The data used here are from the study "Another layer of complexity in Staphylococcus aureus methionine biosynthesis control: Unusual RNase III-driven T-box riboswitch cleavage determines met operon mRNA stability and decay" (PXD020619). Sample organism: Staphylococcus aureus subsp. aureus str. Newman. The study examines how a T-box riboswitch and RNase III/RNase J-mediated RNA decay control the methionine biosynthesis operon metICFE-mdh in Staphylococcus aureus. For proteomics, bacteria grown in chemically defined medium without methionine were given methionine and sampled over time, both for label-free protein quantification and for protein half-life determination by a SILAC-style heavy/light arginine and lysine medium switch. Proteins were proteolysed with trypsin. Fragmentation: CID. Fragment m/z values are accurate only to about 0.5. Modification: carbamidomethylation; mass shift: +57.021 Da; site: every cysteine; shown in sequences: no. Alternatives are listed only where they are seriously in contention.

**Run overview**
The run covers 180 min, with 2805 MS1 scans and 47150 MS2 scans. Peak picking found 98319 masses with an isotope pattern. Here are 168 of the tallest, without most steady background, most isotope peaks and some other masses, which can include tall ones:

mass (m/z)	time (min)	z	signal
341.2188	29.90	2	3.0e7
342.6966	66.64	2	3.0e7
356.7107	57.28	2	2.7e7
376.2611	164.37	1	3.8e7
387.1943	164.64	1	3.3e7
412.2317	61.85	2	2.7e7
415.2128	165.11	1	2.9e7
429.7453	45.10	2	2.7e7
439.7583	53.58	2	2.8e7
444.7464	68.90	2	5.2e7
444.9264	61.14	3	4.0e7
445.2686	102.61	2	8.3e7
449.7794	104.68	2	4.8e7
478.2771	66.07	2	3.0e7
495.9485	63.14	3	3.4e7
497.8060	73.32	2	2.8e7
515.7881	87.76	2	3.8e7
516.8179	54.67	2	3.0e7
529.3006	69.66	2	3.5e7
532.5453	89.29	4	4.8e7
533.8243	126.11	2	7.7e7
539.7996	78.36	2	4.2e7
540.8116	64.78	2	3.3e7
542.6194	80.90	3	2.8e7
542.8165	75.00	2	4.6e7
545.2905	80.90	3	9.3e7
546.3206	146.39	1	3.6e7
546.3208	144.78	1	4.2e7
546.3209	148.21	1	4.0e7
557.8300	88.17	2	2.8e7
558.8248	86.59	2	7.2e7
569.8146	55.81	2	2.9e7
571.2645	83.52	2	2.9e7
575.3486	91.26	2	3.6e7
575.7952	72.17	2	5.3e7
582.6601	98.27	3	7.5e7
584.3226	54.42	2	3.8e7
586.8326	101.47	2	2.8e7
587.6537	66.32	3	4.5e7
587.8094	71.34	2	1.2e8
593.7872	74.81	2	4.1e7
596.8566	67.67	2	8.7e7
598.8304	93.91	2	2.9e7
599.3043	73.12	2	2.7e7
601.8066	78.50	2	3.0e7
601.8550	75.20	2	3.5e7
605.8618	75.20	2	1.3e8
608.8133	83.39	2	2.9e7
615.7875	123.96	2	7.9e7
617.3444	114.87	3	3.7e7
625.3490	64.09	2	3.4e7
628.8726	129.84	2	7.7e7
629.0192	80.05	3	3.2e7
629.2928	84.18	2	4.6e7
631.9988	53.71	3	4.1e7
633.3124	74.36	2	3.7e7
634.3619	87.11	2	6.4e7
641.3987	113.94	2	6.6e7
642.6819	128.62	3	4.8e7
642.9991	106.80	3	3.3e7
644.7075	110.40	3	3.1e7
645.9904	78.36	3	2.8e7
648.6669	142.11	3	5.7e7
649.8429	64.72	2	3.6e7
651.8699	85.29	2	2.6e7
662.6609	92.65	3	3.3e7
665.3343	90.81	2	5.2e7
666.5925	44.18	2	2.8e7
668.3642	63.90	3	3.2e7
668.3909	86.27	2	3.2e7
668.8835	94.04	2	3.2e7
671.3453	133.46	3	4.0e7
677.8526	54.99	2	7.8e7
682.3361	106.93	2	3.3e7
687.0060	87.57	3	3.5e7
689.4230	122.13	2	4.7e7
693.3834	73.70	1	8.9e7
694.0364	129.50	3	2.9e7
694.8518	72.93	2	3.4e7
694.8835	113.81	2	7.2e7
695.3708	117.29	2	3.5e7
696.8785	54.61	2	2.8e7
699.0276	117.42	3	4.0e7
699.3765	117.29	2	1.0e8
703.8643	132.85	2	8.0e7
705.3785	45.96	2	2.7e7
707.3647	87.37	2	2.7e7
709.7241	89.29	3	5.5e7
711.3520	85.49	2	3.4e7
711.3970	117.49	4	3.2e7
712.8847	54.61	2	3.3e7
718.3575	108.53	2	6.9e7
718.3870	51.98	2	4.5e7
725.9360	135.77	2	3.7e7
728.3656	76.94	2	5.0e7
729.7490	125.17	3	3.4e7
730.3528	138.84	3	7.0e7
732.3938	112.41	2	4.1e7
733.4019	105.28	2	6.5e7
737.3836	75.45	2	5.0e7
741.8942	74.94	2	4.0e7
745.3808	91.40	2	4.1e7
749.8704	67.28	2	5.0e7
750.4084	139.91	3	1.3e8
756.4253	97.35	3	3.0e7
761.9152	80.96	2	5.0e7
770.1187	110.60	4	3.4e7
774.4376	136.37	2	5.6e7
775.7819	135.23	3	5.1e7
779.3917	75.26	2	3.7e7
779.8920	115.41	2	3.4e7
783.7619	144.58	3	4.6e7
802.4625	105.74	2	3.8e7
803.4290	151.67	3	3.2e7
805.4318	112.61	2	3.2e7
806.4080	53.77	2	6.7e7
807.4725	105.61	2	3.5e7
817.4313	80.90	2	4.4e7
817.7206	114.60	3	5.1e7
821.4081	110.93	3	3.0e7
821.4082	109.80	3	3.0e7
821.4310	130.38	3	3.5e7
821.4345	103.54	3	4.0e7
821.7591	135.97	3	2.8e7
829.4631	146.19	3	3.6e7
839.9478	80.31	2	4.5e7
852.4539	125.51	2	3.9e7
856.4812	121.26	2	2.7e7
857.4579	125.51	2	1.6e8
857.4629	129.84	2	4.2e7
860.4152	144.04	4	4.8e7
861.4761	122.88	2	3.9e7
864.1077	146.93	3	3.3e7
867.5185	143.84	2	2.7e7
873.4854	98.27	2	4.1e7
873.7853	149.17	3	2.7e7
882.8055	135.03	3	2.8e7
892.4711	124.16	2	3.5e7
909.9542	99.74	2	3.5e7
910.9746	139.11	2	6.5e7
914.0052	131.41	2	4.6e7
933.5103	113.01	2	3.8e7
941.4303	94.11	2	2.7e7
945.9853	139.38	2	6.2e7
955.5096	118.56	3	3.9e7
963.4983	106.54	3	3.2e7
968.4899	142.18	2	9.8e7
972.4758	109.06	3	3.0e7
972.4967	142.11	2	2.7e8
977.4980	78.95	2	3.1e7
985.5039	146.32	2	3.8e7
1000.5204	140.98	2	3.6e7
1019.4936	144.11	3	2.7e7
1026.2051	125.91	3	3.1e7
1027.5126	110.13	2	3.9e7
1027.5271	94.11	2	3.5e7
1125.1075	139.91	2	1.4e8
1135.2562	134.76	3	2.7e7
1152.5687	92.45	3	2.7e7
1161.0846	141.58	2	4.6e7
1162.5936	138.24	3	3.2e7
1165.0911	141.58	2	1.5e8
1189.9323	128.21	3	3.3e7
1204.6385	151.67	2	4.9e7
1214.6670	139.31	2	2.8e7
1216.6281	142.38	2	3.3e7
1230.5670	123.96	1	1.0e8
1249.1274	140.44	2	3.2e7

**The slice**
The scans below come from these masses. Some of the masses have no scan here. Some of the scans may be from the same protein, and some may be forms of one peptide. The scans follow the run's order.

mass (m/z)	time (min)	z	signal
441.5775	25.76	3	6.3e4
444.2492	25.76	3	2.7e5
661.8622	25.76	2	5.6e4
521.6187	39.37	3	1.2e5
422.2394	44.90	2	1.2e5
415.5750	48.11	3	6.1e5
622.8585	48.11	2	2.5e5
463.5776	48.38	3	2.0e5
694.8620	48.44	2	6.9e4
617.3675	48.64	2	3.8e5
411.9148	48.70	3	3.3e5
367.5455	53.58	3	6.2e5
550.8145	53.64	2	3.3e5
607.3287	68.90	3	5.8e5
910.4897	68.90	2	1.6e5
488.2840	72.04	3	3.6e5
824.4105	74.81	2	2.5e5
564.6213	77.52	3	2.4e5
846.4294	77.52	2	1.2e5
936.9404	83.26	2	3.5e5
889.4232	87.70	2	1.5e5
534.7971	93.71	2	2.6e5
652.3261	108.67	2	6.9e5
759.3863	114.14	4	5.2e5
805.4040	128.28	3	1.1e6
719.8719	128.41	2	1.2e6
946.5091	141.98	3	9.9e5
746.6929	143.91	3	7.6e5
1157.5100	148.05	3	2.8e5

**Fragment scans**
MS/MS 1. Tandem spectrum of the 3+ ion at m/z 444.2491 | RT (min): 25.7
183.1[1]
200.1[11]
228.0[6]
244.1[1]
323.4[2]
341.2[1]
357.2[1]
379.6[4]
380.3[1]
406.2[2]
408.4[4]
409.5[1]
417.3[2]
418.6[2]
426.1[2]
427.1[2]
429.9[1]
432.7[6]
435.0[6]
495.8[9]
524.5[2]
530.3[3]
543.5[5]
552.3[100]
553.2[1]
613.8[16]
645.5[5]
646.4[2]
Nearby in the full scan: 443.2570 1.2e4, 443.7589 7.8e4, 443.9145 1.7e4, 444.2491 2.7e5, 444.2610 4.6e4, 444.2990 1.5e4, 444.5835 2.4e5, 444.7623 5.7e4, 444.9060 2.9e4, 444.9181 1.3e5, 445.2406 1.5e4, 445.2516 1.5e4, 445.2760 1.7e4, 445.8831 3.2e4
Assignment: NIINHSQAGAVAK[+8.0142] (75%)
Fragment matches:
  200.1 a2
  228.0 b2
  495.8 y10++
  543.5 y11-H2O++
  552.3 y11++

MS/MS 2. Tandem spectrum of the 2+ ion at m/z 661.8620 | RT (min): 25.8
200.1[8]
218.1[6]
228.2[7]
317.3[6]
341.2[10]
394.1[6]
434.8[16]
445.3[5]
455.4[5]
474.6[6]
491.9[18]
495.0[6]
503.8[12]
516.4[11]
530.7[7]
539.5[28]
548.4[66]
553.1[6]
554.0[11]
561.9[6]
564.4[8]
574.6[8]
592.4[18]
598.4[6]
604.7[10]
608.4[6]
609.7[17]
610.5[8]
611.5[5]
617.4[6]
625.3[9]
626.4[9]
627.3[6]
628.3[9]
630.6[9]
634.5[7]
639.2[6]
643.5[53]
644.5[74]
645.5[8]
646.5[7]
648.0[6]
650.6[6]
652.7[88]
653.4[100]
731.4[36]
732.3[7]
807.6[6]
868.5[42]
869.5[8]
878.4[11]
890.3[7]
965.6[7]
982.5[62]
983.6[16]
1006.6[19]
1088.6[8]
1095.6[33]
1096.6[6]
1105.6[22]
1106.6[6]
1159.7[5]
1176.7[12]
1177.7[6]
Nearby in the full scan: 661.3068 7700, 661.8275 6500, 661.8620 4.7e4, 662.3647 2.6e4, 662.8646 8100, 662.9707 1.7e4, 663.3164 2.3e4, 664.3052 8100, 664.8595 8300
Assignment: NIINHSQAGAVAK (99%)
Fragment matches:
  218.1 y2
  228.2 b2
  317.3 y3
  341.2 b3
  434.8 y9++
  445.3 y5
  455.4 b4
  491.9 y10++
  503.8 b10++
  516.4 y6
  539.5 y11-H2O++
  548.4 y11++
  564.4 a5
  592.4 b5
  604.7 y12++
  626.4 y7-H2O
  644.5 y7
  645.5 y7 isotope
  652.7 prec-H2O++
  731.4 y8
  732.3 y8 isotope
  868.5 y9
  869.5 y9 isotope
  878.4 b8
  982.5 y10
  983.6 y10 isotope
  1006.6 b10
  1088.6 b11-NH3
  1095.6 y11
  1096.6 y11 isotope
  1105.6 b11
  1106.6 b11 isotope
  1159.7 b12-NH3
  1176.7 b12
  1177.7 b12 isotope

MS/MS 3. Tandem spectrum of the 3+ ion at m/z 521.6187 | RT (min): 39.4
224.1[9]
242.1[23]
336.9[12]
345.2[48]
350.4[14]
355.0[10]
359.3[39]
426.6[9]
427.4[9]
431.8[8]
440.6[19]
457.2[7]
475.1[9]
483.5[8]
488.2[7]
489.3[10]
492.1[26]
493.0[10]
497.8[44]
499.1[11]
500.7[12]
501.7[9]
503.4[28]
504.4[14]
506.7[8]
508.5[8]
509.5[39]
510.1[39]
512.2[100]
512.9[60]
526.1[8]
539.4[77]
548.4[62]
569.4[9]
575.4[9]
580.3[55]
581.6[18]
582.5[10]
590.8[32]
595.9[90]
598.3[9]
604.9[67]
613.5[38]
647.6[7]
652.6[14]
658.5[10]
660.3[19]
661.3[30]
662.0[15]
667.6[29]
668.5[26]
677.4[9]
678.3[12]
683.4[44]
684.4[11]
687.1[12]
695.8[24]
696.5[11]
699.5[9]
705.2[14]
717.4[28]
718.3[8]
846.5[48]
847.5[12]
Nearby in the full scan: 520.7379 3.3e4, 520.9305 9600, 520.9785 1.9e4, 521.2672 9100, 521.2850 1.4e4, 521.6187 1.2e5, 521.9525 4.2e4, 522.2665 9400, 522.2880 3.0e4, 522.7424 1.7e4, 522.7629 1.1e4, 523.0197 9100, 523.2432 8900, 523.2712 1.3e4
Assignment: R[+10.0083]LANDHYNTLISK[+8.0142] (99%)
Fragment matches:
  242.1 y2
  350.4 b6-H2O++
  359.3 b6++
  431.8 b7-H2O++
  483.5 y8-H2O++
  497.8 b8++
  539.4 b9-H2O++
  548.4 b9++
  569.4 y5
  580.3 b5
  604.9 b10++
  661.3 b11++
  683.4 y6
  684.4 y6 isotope
  705.2 b12++
  717.4 b6
  718.3 b6 isotope
  846.5 y7
  847.5 y7 isotope

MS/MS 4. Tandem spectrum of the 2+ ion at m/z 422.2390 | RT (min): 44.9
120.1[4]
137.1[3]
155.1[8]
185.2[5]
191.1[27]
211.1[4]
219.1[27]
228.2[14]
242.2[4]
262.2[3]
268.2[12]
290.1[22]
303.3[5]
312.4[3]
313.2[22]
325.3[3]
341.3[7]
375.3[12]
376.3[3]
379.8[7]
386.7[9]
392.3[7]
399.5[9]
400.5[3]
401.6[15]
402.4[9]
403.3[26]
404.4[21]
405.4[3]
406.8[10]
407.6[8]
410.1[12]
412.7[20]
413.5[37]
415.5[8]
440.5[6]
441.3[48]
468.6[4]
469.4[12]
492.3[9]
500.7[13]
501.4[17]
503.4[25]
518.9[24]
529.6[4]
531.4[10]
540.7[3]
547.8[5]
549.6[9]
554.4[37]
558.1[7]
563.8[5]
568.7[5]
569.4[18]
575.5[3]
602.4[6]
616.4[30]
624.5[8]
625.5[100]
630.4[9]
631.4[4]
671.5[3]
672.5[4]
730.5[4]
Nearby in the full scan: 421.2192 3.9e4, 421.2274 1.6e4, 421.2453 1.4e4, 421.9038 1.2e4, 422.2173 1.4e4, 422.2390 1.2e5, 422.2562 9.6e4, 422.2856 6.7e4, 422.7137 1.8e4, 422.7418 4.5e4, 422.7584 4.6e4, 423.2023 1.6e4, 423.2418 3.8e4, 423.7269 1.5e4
Assignment: AFAIQAGR[+10.0083] (99%)
Fragment matches:
  120.1 imm(F)
  185.2 y1
  191.1 a2
  219.1 b2
  242.2 y2
  262.2 a3
  290.1 b3
  313.2 y3
  375.3 a4
  403.3 b4
  413.5 prec-H2O++
  441.3 y4
  503.4 a5
  531.4 b5
  554.4 y5
  602.4 b6
  625.5 y6

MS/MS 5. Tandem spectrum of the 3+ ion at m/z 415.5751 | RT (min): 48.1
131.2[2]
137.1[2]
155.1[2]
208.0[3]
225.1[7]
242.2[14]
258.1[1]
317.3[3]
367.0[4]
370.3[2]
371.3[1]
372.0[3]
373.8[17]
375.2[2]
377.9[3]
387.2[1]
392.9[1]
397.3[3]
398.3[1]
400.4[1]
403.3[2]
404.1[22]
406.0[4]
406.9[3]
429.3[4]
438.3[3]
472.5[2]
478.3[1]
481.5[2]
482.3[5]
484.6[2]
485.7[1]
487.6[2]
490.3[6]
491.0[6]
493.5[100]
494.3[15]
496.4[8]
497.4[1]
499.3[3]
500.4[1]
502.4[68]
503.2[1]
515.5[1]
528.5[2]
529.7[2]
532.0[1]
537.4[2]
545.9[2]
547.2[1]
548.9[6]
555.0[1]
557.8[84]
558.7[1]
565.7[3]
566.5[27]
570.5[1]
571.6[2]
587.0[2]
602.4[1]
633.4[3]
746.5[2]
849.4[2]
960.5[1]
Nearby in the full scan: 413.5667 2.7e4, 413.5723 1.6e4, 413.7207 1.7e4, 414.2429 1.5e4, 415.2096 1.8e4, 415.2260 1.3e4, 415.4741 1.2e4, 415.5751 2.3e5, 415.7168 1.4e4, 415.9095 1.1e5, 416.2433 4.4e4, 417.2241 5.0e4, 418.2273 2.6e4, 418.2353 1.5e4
Assignment: LQQELHEIVK[+8.0142] (99%)
Fragment matches:
  225.1 b2-NH3
  242.2 b2
  317.3 y5++
  373.8 y6++
  429.3 y7-H2O++
  438.3 y7++
  482.3 b4-NH3
  493.5 y8-H2O++
  499.3 b4
  500.4 b4 isotope
  502.4 y8++
  545.9 b9++
  557.8 y9-H2O++ or y9-NH3++
  566.5 y9++
  633.4 y5

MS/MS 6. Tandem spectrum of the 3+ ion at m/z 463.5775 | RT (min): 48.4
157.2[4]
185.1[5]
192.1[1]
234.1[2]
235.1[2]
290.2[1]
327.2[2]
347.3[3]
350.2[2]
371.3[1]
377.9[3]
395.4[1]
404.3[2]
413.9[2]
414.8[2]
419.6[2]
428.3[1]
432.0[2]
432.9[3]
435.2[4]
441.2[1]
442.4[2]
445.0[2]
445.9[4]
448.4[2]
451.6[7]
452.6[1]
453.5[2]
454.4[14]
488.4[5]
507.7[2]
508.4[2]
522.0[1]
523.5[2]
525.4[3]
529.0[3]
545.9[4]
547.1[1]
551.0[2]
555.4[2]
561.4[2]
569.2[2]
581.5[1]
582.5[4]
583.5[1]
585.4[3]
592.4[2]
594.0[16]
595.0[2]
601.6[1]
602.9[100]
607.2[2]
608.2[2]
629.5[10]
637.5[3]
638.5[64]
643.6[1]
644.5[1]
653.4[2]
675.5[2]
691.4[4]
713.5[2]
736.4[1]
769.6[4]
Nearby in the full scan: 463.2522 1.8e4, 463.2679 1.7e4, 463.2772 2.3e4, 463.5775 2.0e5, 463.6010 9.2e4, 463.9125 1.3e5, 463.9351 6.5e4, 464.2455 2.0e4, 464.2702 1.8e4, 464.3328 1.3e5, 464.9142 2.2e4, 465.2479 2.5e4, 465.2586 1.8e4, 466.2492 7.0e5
Assignment: LANDHYNTLISK (99%)
Fragment matches:
  157.2 a2
  185.1 b2
  234.1 y2
  347.3 y3
  414.8 b7++
  488.4 y8++
  545.9 y9++
  594.0 y10-H2O++
  602.9 y10++
  629.5 y11-H2O++
  638.5 y11++

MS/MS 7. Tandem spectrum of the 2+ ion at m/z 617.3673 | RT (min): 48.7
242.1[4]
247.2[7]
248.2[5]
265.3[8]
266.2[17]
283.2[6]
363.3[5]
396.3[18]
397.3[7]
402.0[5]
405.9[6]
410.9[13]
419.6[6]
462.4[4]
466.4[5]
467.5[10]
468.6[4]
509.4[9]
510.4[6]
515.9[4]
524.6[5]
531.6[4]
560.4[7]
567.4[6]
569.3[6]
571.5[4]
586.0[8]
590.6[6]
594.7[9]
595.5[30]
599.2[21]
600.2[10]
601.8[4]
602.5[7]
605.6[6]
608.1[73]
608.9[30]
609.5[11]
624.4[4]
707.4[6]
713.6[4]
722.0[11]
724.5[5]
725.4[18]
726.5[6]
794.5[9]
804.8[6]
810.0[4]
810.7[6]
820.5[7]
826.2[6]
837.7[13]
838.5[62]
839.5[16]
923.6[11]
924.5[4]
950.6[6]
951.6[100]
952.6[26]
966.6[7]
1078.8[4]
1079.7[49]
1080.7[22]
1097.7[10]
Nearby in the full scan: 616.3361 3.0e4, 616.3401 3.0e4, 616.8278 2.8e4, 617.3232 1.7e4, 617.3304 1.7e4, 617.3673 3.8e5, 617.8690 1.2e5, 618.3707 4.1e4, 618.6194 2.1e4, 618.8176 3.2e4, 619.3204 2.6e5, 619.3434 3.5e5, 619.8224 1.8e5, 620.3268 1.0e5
Assignment: TR[+10.0083]ELNTLLQK[+8.0142] (99%)
Fragment matches:
  265.3 y2-H2O
  266.2 y2-NH3
  283.2 y2
  396.3 y3
  509.4 y4
  510.4 b4
  608.1 prec-H2O++
  624.4 b5
  724.5 y6
  725.4 b6
  726.5 b6 isotope
  837.7 y7
  838.5 b7
  839.5 b7 isotope
  923.6 a8
  951.6 b8
  952.6 b8 isotope
  966.6 y8
  1079.7 b9
  1080.7 b9 isotope

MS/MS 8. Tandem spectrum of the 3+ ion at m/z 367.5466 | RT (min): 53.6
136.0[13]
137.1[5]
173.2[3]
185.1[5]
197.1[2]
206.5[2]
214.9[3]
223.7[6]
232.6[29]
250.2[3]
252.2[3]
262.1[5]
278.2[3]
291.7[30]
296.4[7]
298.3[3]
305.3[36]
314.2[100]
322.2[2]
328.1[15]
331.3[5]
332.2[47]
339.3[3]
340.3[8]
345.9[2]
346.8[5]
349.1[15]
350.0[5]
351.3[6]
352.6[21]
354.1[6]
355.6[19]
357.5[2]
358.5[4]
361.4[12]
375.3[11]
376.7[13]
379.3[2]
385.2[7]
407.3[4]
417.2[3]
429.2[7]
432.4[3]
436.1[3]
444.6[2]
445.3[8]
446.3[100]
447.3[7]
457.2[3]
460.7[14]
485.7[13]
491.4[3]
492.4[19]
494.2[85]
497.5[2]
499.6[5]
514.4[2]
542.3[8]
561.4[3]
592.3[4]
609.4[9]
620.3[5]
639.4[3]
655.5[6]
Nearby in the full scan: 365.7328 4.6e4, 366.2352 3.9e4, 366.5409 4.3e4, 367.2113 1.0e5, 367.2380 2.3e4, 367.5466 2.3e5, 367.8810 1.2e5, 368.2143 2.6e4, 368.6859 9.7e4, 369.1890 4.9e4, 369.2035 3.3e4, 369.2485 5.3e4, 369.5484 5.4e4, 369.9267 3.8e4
Assignment: LK[+8.0142]EIYNFR[+10.0083] (99%)
Fragment matches:
  136.0 imm(Y)
  185.1 y1
  250.2 b2
  305.3 y4++
  314.2 y2-H2O
  328.1 b5++
  332.2 y2
  361.4 b3-H2O
  379.3 b3
  446.3 y3
  447.3 y3 isotope
  492.4 b4
  494.2 y7++
  609.4 y4
  655.5 b5

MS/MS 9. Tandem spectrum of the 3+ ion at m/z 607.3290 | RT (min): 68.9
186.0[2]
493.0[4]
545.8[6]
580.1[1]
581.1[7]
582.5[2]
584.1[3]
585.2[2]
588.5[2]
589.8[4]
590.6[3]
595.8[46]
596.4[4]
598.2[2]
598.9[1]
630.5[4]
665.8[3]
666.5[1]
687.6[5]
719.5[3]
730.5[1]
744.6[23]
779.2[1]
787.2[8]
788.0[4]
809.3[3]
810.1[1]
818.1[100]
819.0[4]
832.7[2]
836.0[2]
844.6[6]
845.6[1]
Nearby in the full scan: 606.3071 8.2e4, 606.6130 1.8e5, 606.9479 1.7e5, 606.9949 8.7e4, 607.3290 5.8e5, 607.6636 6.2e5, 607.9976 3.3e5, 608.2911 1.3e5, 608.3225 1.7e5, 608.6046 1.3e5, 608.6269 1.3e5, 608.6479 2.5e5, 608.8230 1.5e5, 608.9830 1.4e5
Assignment: GQFNNVDNVIISK[+8.0142]PMK[+8.0142] (90%)
Fragment matches:
  545.8 y14+++
  581.1 y10++
  630.5 y11++
  687.6 y12++
  744.6 y13++
  818.1 y14++

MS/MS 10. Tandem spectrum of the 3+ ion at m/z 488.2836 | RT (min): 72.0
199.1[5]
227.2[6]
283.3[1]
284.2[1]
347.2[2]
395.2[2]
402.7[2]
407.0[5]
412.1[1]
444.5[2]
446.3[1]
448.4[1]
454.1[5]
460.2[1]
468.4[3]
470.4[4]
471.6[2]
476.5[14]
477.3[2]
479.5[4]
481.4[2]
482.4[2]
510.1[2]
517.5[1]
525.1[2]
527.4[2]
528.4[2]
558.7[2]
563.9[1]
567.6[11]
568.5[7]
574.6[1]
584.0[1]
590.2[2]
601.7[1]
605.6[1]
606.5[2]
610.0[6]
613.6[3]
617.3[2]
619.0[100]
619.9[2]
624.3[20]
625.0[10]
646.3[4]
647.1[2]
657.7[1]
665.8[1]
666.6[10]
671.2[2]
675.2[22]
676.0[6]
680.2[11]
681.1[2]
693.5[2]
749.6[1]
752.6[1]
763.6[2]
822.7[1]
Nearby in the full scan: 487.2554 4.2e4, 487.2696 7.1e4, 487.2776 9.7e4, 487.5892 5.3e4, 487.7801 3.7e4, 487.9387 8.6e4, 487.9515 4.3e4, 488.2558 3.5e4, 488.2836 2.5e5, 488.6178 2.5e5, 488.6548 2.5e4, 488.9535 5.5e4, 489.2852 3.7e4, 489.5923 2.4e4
Assignment: LLTSLLESNTHVK[+8.0142] (99%)
Fragment matches:
  199.1 a2
  227.2 b2
  347.2 y6++
  468.4 y8++
  525.1 y9++
  528.4 b5
  610.0 y11-H2O++
  619.0 y11++
  666.6 y12-H2O++
  675.2 y12++

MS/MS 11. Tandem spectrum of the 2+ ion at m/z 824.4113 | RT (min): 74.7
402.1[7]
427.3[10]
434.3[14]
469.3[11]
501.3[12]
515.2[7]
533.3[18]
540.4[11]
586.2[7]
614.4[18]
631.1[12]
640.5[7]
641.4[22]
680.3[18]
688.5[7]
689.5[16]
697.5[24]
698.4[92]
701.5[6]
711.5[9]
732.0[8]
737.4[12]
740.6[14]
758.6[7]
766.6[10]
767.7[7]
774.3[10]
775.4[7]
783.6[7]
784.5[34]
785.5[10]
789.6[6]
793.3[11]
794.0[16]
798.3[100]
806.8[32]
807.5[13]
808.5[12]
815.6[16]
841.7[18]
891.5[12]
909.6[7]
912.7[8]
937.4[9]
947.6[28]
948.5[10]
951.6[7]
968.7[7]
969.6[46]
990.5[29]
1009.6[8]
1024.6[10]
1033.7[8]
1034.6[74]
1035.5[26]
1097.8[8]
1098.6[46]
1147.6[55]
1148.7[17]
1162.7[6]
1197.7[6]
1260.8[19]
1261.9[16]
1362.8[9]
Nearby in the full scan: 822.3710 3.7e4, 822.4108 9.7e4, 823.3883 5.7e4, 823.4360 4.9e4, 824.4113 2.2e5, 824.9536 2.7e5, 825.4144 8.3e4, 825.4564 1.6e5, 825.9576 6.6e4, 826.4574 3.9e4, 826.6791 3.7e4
Assignment: VAGCIISYSGENELK[+8.0142] (99%)
Fragment matches:
  501.3 b5
  614.4 b6
  631.1 y11++
  640.5 y5
  680.3 y6-NH3
  697.5 y6
  701.5 b7
  784.5 y7
  785.5 y7 isotope
  815.6 prec-H2O++
  947.6 y8
  948.5 y8 isotope
  951.6 b9
  990.5 b10-H2O
  1034.6 y9
  1035.5 y9 isotope
  1147.6 y10
  1148.7 y10 isotope
  1260.8 y11
  1261.9 y11 isotope

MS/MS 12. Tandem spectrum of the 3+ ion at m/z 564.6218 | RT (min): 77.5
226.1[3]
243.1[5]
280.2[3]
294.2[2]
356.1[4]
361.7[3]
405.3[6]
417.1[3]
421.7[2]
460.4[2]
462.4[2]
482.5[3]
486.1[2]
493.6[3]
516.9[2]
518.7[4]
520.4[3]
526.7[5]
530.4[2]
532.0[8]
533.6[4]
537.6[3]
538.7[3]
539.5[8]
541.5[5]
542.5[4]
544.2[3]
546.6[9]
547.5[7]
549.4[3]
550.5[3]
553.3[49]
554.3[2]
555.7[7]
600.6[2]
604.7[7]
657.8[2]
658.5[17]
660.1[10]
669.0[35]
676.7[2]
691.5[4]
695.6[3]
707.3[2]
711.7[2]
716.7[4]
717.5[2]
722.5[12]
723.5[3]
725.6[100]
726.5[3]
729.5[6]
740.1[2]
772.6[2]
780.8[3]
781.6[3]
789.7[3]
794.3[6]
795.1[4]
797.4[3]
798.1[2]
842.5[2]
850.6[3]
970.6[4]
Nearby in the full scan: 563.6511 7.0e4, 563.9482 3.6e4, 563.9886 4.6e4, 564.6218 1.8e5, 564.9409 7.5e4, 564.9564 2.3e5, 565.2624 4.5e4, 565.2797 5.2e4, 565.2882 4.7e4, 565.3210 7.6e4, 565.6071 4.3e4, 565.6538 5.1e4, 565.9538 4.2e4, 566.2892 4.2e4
Assignment: NQIEDELQYPGHIK[+8.0142] (99%)
Fragment matches:
  243.1 b2
  356.1 b3
  405.3 y3
  462.4 y4
  482.5 y8++
  546.6 y9++
  660.1 y11-H2O++
  669.0 y11++
  722.5 y6
  723.5 y6 isotope
  725.6 y12++
  729.5 b6
  789.7 y13++
  842.5 b7
  850.6 y7
  970.6 b8

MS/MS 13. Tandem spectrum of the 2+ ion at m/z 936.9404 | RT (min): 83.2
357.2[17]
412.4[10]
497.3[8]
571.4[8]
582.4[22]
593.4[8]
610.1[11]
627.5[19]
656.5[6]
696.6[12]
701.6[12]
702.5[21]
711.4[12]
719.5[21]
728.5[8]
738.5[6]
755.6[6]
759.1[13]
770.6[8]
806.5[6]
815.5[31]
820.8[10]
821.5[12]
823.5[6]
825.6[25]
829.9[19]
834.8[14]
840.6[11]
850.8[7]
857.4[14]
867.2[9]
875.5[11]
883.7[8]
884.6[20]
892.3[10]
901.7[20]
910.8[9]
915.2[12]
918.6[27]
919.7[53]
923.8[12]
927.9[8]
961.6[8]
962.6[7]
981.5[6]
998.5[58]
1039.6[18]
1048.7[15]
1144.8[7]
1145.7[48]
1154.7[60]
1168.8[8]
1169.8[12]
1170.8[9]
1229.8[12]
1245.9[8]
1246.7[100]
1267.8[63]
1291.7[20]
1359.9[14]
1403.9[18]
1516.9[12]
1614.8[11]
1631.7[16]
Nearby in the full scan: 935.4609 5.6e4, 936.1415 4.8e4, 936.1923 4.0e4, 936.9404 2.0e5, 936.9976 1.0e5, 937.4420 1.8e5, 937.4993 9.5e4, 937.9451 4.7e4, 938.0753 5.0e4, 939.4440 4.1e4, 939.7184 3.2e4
Assignment: DVANNITFNNNEDGIGR[+10.0083] (99%)
Fragment matches:
  412.4 y4
  497.3 b5-NH3
  627.5 b6
  656.5 y6
  711.4 b7-NH3
  728.5 b7
  770.6 y7
  857.4 b8-H2O
  875.5 b8
  884.6 y8
  961.6 a9
  981.5 y9-NH3
  998.5 y9
  1145.7 y10
  1229.8 y11-NH3
  1246.7 y11
  1359.9 y12
  1614.8 b15-NH3
  1631.7 b15

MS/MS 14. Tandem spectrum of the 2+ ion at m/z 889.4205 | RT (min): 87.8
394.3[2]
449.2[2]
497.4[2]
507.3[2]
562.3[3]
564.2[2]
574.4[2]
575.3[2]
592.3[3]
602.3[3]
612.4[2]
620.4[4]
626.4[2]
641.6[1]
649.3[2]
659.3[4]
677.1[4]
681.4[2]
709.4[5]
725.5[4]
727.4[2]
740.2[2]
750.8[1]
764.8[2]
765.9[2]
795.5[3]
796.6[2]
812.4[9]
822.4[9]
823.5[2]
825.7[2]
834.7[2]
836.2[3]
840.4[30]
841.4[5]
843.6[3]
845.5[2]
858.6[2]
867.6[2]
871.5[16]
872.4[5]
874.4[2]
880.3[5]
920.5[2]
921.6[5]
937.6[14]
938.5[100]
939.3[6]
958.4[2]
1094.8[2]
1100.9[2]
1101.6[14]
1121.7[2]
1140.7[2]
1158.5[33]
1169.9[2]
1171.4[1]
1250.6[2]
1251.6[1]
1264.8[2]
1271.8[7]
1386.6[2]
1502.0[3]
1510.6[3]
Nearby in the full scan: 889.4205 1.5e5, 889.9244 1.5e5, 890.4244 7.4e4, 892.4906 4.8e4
Assignment: LYDDLGYPTNENDLK[+8.0142] (99%)
Fragment matches:
  497.4 y4
  592.3 a5
  602.3 b5-H2O
  620.4 b5
  659.3 b6-H2O
  740.2 y6
  812.4 a7
  822.4 b7-H2O
  840.4 b7
  921.6 y8-NH3
  937.6 b8
  938.5 y8
  1101.6 y9
  1158.5 y10
  1271.8 y11
  1386.6 y12
  1510.6 b13

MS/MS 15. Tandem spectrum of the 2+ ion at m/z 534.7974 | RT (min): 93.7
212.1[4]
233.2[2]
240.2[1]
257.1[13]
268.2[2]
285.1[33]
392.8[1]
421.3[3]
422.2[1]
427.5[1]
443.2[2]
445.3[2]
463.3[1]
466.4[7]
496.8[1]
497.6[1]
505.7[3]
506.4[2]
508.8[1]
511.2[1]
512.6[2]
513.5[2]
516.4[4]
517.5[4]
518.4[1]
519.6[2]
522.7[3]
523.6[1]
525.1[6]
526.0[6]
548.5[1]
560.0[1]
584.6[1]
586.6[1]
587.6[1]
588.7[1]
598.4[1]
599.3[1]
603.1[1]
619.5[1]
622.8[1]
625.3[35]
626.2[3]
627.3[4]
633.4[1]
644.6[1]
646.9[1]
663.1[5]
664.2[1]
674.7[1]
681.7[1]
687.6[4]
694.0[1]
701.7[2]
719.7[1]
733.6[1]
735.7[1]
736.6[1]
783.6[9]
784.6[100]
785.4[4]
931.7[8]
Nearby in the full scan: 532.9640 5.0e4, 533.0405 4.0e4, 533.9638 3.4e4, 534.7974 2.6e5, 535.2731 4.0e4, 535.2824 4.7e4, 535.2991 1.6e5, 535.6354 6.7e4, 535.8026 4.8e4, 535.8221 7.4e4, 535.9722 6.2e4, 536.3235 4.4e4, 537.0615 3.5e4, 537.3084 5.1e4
Assignment: HFPIELFR[+10.0083] (95%)
Fragment matches:
  257.1 a2
  285.1 b2
  445.3 y3
  466.4 y7++
  526.0 prec-H2O++
  687.6 y5
  784.6 y6
  931.7 y7

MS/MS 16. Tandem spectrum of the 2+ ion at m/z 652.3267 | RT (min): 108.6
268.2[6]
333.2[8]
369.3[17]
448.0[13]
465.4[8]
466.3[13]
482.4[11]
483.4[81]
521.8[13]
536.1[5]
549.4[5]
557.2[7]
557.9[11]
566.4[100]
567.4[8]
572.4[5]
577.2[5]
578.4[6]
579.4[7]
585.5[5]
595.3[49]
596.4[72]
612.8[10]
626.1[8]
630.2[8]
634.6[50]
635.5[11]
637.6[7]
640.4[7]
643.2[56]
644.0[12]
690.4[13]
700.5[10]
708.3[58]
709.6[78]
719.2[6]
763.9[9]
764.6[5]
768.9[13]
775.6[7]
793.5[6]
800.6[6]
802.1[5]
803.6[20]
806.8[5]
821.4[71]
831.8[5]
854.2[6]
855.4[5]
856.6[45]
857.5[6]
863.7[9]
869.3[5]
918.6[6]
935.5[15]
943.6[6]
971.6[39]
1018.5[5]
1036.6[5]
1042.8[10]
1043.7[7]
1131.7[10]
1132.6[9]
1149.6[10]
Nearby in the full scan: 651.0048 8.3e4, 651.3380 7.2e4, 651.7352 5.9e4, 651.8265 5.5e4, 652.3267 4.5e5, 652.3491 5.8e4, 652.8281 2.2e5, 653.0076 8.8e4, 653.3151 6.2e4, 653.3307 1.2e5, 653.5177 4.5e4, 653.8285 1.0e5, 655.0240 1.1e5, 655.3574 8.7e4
Assignment: GDCDFLLNTLK[+8.0142] (99%)
Fragment matches:
  268.2 y2
  333.2 b3
  369.3 y3
  465.4 y4-H2O
  466.3 y4-NH3
  483.4 y4
  566.4 y9++
  577.2 b5-H2O
  578.4 y5-H2O
  579.4 y5-NH3
  595.3 b5
  596.4 y5
  643.2 prec-H2O++
  690.4 b6-H2O
  708.3 b6
  709.6 y6
  793.5 a7
  821.4 b7
  856.6 y7
  857.5 y7 isotope
  918.6 b8-NH3
  935.5 b8
  971.6 y8
  1018.5 b9-H2O
  1036.6 b9
  1131.7 y9
  1149.6 b10

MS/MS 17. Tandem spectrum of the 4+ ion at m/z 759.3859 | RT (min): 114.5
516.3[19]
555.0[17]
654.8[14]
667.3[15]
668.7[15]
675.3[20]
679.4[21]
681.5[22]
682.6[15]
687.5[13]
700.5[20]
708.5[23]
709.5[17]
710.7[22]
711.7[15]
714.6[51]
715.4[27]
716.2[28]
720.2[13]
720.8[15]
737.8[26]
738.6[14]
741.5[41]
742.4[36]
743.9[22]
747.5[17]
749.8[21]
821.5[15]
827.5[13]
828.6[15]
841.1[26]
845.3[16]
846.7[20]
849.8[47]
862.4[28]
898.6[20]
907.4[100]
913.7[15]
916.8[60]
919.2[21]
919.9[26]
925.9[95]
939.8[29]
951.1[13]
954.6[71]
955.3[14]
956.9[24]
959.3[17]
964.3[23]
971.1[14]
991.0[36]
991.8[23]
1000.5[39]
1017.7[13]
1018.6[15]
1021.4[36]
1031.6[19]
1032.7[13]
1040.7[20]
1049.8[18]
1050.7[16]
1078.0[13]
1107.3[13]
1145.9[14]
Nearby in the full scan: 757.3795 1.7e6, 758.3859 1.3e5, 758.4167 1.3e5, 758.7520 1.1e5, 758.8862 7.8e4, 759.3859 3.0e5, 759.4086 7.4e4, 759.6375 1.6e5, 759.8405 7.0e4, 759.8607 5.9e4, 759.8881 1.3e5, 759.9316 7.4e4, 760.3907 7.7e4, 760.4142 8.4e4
Assignment: MQPHLICLDLDGTLLNDNK[+8.0142]EISSYTK[+8.0142] (90%)
Fragment matches:
  555.0 b9++
  714.6 y12++
  821.5 y14++
  849.8 y15++
  862.4 b7-H2O
  907.4 y16++
  925.9 y24+++
  964.3 y17++
  1021.4 y18++
  1078.0 y19++

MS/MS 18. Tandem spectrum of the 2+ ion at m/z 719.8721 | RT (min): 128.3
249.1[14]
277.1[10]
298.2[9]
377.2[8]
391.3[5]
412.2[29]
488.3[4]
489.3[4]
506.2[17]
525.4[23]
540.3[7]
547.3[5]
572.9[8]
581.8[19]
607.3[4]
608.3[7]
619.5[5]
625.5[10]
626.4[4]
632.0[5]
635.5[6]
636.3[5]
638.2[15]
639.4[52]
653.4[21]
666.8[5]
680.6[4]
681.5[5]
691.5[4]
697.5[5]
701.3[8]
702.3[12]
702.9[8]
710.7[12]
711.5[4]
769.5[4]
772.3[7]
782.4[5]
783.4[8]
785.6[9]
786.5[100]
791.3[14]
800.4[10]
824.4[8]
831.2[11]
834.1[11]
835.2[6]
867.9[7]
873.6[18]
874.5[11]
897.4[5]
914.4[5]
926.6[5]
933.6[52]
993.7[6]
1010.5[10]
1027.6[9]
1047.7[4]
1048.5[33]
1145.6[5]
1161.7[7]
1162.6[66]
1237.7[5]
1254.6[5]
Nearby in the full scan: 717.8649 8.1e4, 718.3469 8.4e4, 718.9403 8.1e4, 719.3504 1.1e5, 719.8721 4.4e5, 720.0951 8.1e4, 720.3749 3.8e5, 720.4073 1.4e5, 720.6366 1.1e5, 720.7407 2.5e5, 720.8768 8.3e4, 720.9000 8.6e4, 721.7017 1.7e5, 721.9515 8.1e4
Assignment: YLNDFFNLNIR[+10.0083] (99%)
Fragment matches:
  249.1 a2
  277.1 b2
  298.2 y2
  391.3 b3
  412.2 y3
  488.3 b4-H2O
  506.2 b4
  525.4 y4
  581.8 y9++
  635.5 b5-H2O
  638.2 y10++
  639.4 y5
  653.4 b5
  710.7 prec-H2O++
  769.5 y6-NH3
  782.4 b6-H2O
  783.4 b6-NH3
  786.5 y6
  800.4 b6
  897.4 b7-NH3
  914.4 b7
  933.6 y7
  1010.5 b8-NH3
  1027.6 b8
  1048.5 y8
  1145.6 y9-NH3
  1162.6 y9
  1237.7 b10-NH3
  1254.6 b10

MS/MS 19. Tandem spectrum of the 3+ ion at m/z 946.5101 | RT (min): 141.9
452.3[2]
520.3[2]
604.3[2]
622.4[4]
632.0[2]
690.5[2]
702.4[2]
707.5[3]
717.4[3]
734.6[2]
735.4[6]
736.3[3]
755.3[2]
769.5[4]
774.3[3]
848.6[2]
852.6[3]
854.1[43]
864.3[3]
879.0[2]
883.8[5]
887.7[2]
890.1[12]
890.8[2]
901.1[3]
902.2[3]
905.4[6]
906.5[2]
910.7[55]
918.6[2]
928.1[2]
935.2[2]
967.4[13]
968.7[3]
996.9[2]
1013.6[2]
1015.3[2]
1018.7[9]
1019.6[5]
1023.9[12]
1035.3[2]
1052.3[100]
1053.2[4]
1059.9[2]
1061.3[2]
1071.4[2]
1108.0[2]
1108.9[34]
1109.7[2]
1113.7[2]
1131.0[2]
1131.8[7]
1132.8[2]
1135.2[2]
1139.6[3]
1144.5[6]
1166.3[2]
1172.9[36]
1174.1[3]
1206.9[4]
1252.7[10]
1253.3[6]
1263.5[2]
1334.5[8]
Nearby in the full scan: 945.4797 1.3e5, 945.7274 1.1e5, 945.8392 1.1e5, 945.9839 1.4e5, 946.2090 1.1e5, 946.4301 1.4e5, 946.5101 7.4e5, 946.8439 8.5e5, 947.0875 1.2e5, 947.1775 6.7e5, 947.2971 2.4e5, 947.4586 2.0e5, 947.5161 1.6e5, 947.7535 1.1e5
Assignment: GIYCGAIGLLLPTEDDK[+8.0142]MIFNIPIR[+10.0083] (99%)
Fragment matches:
  690.5 y11++
  717.4 b7-H2O
  735.4 b7
  736.3 b7 isotope
  769.5 y6
  854.1 y14++
  890.1 y23+++
  905.4 b9
  906.5 b9 isotope
  910.7 y15++
  967.4 y16++
  1013.6 y8
  1018.7 b10
  1019.6 b10 isotope
  1023.9 y17++
  1052.3 y18++
  1108.9 y19++ or b20++
  1113.7 b11-H2O
  1144.5 y20++
  1172.9 y21++
  1252.7 y22++
  1334.5 y23++

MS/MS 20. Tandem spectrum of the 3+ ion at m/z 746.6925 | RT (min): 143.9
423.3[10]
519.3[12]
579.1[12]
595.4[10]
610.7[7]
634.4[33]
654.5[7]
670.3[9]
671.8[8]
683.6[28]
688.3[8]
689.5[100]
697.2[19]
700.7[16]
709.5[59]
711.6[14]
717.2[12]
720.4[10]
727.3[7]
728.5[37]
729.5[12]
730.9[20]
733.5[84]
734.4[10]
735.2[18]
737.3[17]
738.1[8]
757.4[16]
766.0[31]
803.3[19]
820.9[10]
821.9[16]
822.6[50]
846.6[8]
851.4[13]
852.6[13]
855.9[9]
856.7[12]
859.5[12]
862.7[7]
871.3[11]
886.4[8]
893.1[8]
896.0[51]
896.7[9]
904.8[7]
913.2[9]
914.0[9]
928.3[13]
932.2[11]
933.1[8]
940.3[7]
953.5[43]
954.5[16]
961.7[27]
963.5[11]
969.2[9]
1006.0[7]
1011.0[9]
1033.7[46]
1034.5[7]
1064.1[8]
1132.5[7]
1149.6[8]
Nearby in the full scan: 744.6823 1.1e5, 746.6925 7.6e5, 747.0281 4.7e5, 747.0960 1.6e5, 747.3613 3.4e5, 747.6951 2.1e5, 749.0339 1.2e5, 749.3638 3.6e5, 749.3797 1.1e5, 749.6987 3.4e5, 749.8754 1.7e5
Relative to scan 16, this peptide measures about 934.42 Da heavier. Shared peaks include scan 16's b5 and b10. Shifted by that mass, divided by the ion's charge: scan 16's y9++ to 1033.7 (y17++ here).
Assignment: GDCDFLLNTLKDIVDENEK (99%)
Fragment matches:
  595.4 b5
  634.4 y5
  689.5 y17+++
  697.2 b12++
  709.5 y12++
  733.5 y6
  734.4 y6 isotope
  766.0 y13++
  803.3 b14++
  822.6 y14++
  846.6 y7
  896.0 y15++
  953.5 y16++
  961.7 y8
  1033.7 y17++
  1149.6 b10

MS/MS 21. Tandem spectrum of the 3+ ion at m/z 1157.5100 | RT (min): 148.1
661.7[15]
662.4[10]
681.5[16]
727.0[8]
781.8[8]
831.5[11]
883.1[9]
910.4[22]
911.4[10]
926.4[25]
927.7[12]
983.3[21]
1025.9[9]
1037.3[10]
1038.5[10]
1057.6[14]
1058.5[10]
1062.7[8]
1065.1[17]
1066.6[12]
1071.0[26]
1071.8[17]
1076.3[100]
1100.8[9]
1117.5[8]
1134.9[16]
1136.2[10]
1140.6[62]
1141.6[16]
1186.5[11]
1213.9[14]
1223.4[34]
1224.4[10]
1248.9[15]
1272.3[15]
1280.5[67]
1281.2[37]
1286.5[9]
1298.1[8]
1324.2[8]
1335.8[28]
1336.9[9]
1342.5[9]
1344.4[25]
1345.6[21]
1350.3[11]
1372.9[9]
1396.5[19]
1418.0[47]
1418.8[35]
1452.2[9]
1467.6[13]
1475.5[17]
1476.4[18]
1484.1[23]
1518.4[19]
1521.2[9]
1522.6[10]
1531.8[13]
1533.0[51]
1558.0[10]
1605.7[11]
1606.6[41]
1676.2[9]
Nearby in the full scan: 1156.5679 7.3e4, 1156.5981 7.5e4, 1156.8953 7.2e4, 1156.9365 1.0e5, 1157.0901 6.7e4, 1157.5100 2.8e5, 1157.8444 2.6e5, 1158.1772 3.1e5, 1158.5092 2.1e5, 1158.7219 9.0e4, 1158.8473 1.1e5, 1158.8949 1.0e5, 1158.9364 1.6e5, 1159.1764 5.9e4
Assignment: MEFNDFQNFFGELSNQAEK[+8.0142]EFGGDSDFFR[+10.0083] (99%)
Fragment matches:
  681.5 y5
  883.1 y15++
  910.4 y8
  911.4 y8 isotope
  926.4 y16++
  983.3 y17++
  1057.6 y9
  1058.5 y9 isotope
  1071.0 y27+++
  1076.3 y19++
  1140.6 y20-H2O++
  1186.5 y10
  1223.4 y21++
  1280.5 y22++
  1281.2 b21++
  1344.4 y23++
  1418.0 y24++
  1475.5 y25++
  1522.6 y13
  1605.7 y27++

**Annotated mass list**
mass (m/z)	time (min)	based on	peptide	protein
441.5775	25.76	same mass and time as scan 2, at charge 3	NIINHSQAGAVAK	Uncharacterized protein (A0A0H3K7G2)
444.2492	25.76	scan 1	NIINHSQAGAVAK[+8.0142] (uncertain)	Uncharacterized protein (A0A0H3K7G2), if the peptide is right
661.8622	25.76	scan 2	NIINHSQAGAVAK	Uncharacterized protein (A0A0H3K7G2)
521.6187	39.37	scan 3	R[+10.0083]LANDHYNTLISK[+8.0142]	Uncharacterized protein (A0A0H3K7G2)
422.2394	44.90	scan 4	AFAIQAGR[+10.0083]	rny
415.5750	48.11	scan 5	LQQELHEIVK[+8.0142]	plsC
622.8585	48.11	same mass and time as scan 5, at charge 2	LQQELHEIVK[+8.0142]	plsC
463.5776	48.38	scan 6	LANDHYNTLISK	Uncharacterized protein (A0A0H3K7G2)
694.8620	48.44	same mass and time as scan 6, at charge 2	LANDHYNTLISK	Uncharacterized protein (A0A0H3K7G2)
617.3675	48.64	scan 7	TR[+10.0083]ELNTLLQK[+8.0142]	codY
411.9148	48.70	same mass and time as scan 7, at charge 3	TR[+10.0083]ELNTLLQK[+8.0142]	codY
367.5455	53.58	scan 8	LK[+8.0142]EIYNFR[+10.0083]	Uncharacterized protein (A0A0H3K7G2)
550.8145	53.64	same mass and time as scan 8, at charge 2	LK[+8.0142]EIYNFR[+10.0083]	Uncharacterized protein (A0A0H3K7G2)
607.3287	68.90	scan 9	GQFNNVDNVIISK[+8.0142]PMK[+8.0142]	pabB
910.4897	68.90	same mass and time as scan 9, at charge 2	GQFNNVDNVIISK[+8.0142]PMK[+8.0142]	pabB
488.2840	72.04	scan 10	LLTSLLESNTHVK[+8.0142]	Uncharacterized protein (A0A0H3KC04)
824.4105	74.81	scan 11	VAGCIISYSGENELK[+8.0142]	Uncharacterized protein (A0A0H3KC04)
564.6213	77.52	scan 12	NQIEDELQYPGHIK[+8.0142]	rny
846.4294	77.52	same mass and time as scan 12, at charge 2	NQIEDELQYPGHIK[+8.0142]	rny
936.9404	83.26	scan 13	DVANNITFNNNEDGIGR[+10.0083]	Uncharacterized protein (A0A0H3K7S4)
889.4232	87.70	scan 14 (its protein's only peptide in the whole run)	LYDDLGYPTNENDLK[+8.0142]	Acetyltransferase, GNAT family protein (A0A0H3KHU0) (rests on one peptide)
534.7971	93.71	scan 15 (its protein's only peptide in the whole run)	HFPIELFR[+10.0083]	GntR family regulatory protein (A0A0H3K6F2) (rests on one peptide)
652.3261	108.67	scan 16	GDCDFLLNTLK[+8.0142]	Uncharacterized protein (A0A0H3K7G2)
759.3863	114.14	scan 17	MQPHLICLDLDGTLLNDNK[+8.0142]EISSYTK[+8.0142]	Uncharacterized protein (A0A0H3K7S4)
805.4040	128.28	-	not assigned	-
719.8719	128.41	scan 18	YLNDFFNLNIR[+10.0083]	Uncharacterized protein (A0A0H3K7S4)
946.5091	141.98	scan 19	GIYCGAIGLLLPTEDDK[+8.0142]MIFNIPIR[+10.0083]	pabB
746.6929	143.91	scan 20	GDCDFLLNTLKDIVDENEK	a variant or close relative of Uncharacterized protein (A0A0H3K7G2)
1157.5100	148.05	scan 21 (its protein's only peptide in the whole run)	MEFNDFQNFFGELSNQAEK[+8.0142]EFGGDSDFFR[+10.0083]	Phage protein (A0A2W3G840) (rests on one peptide)

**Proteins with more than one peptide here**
- Scans 2, 3, 6, 8, 16 and 20: 6 peptides of Uncharacterized protein (NWMN_0993, A0A0H3K7G2) or of its close relatives. Scan 1 may belong here too.
- Scans 4 and 12: 2 peptides of Ribonuclease Y (rny, A6QGI5). These scans cover residues 460-467 and 492-505 of its 519 residues.
- Scans 9 and 19: 2 peptides of Anthranilate/para-aminobenzoate synthase component I (pabB, A0A0H3K7H3). These scans cover residues 190-205 and 319-343 of its 383 residues.
- Scans 10 and 11: 2 peptides of Uncharacterized protein (NWMN_0910, A0A0H3KC04). These scans cover residues 66-80 and 131-143 of its 183 residues.
- Scans 13, 17 and 18: 3 peptides of Uncharacterized protein (NWMN_0842, A0A0H3K7S4). These scans cover residues 1-26 and 244-271 of its 274 residues.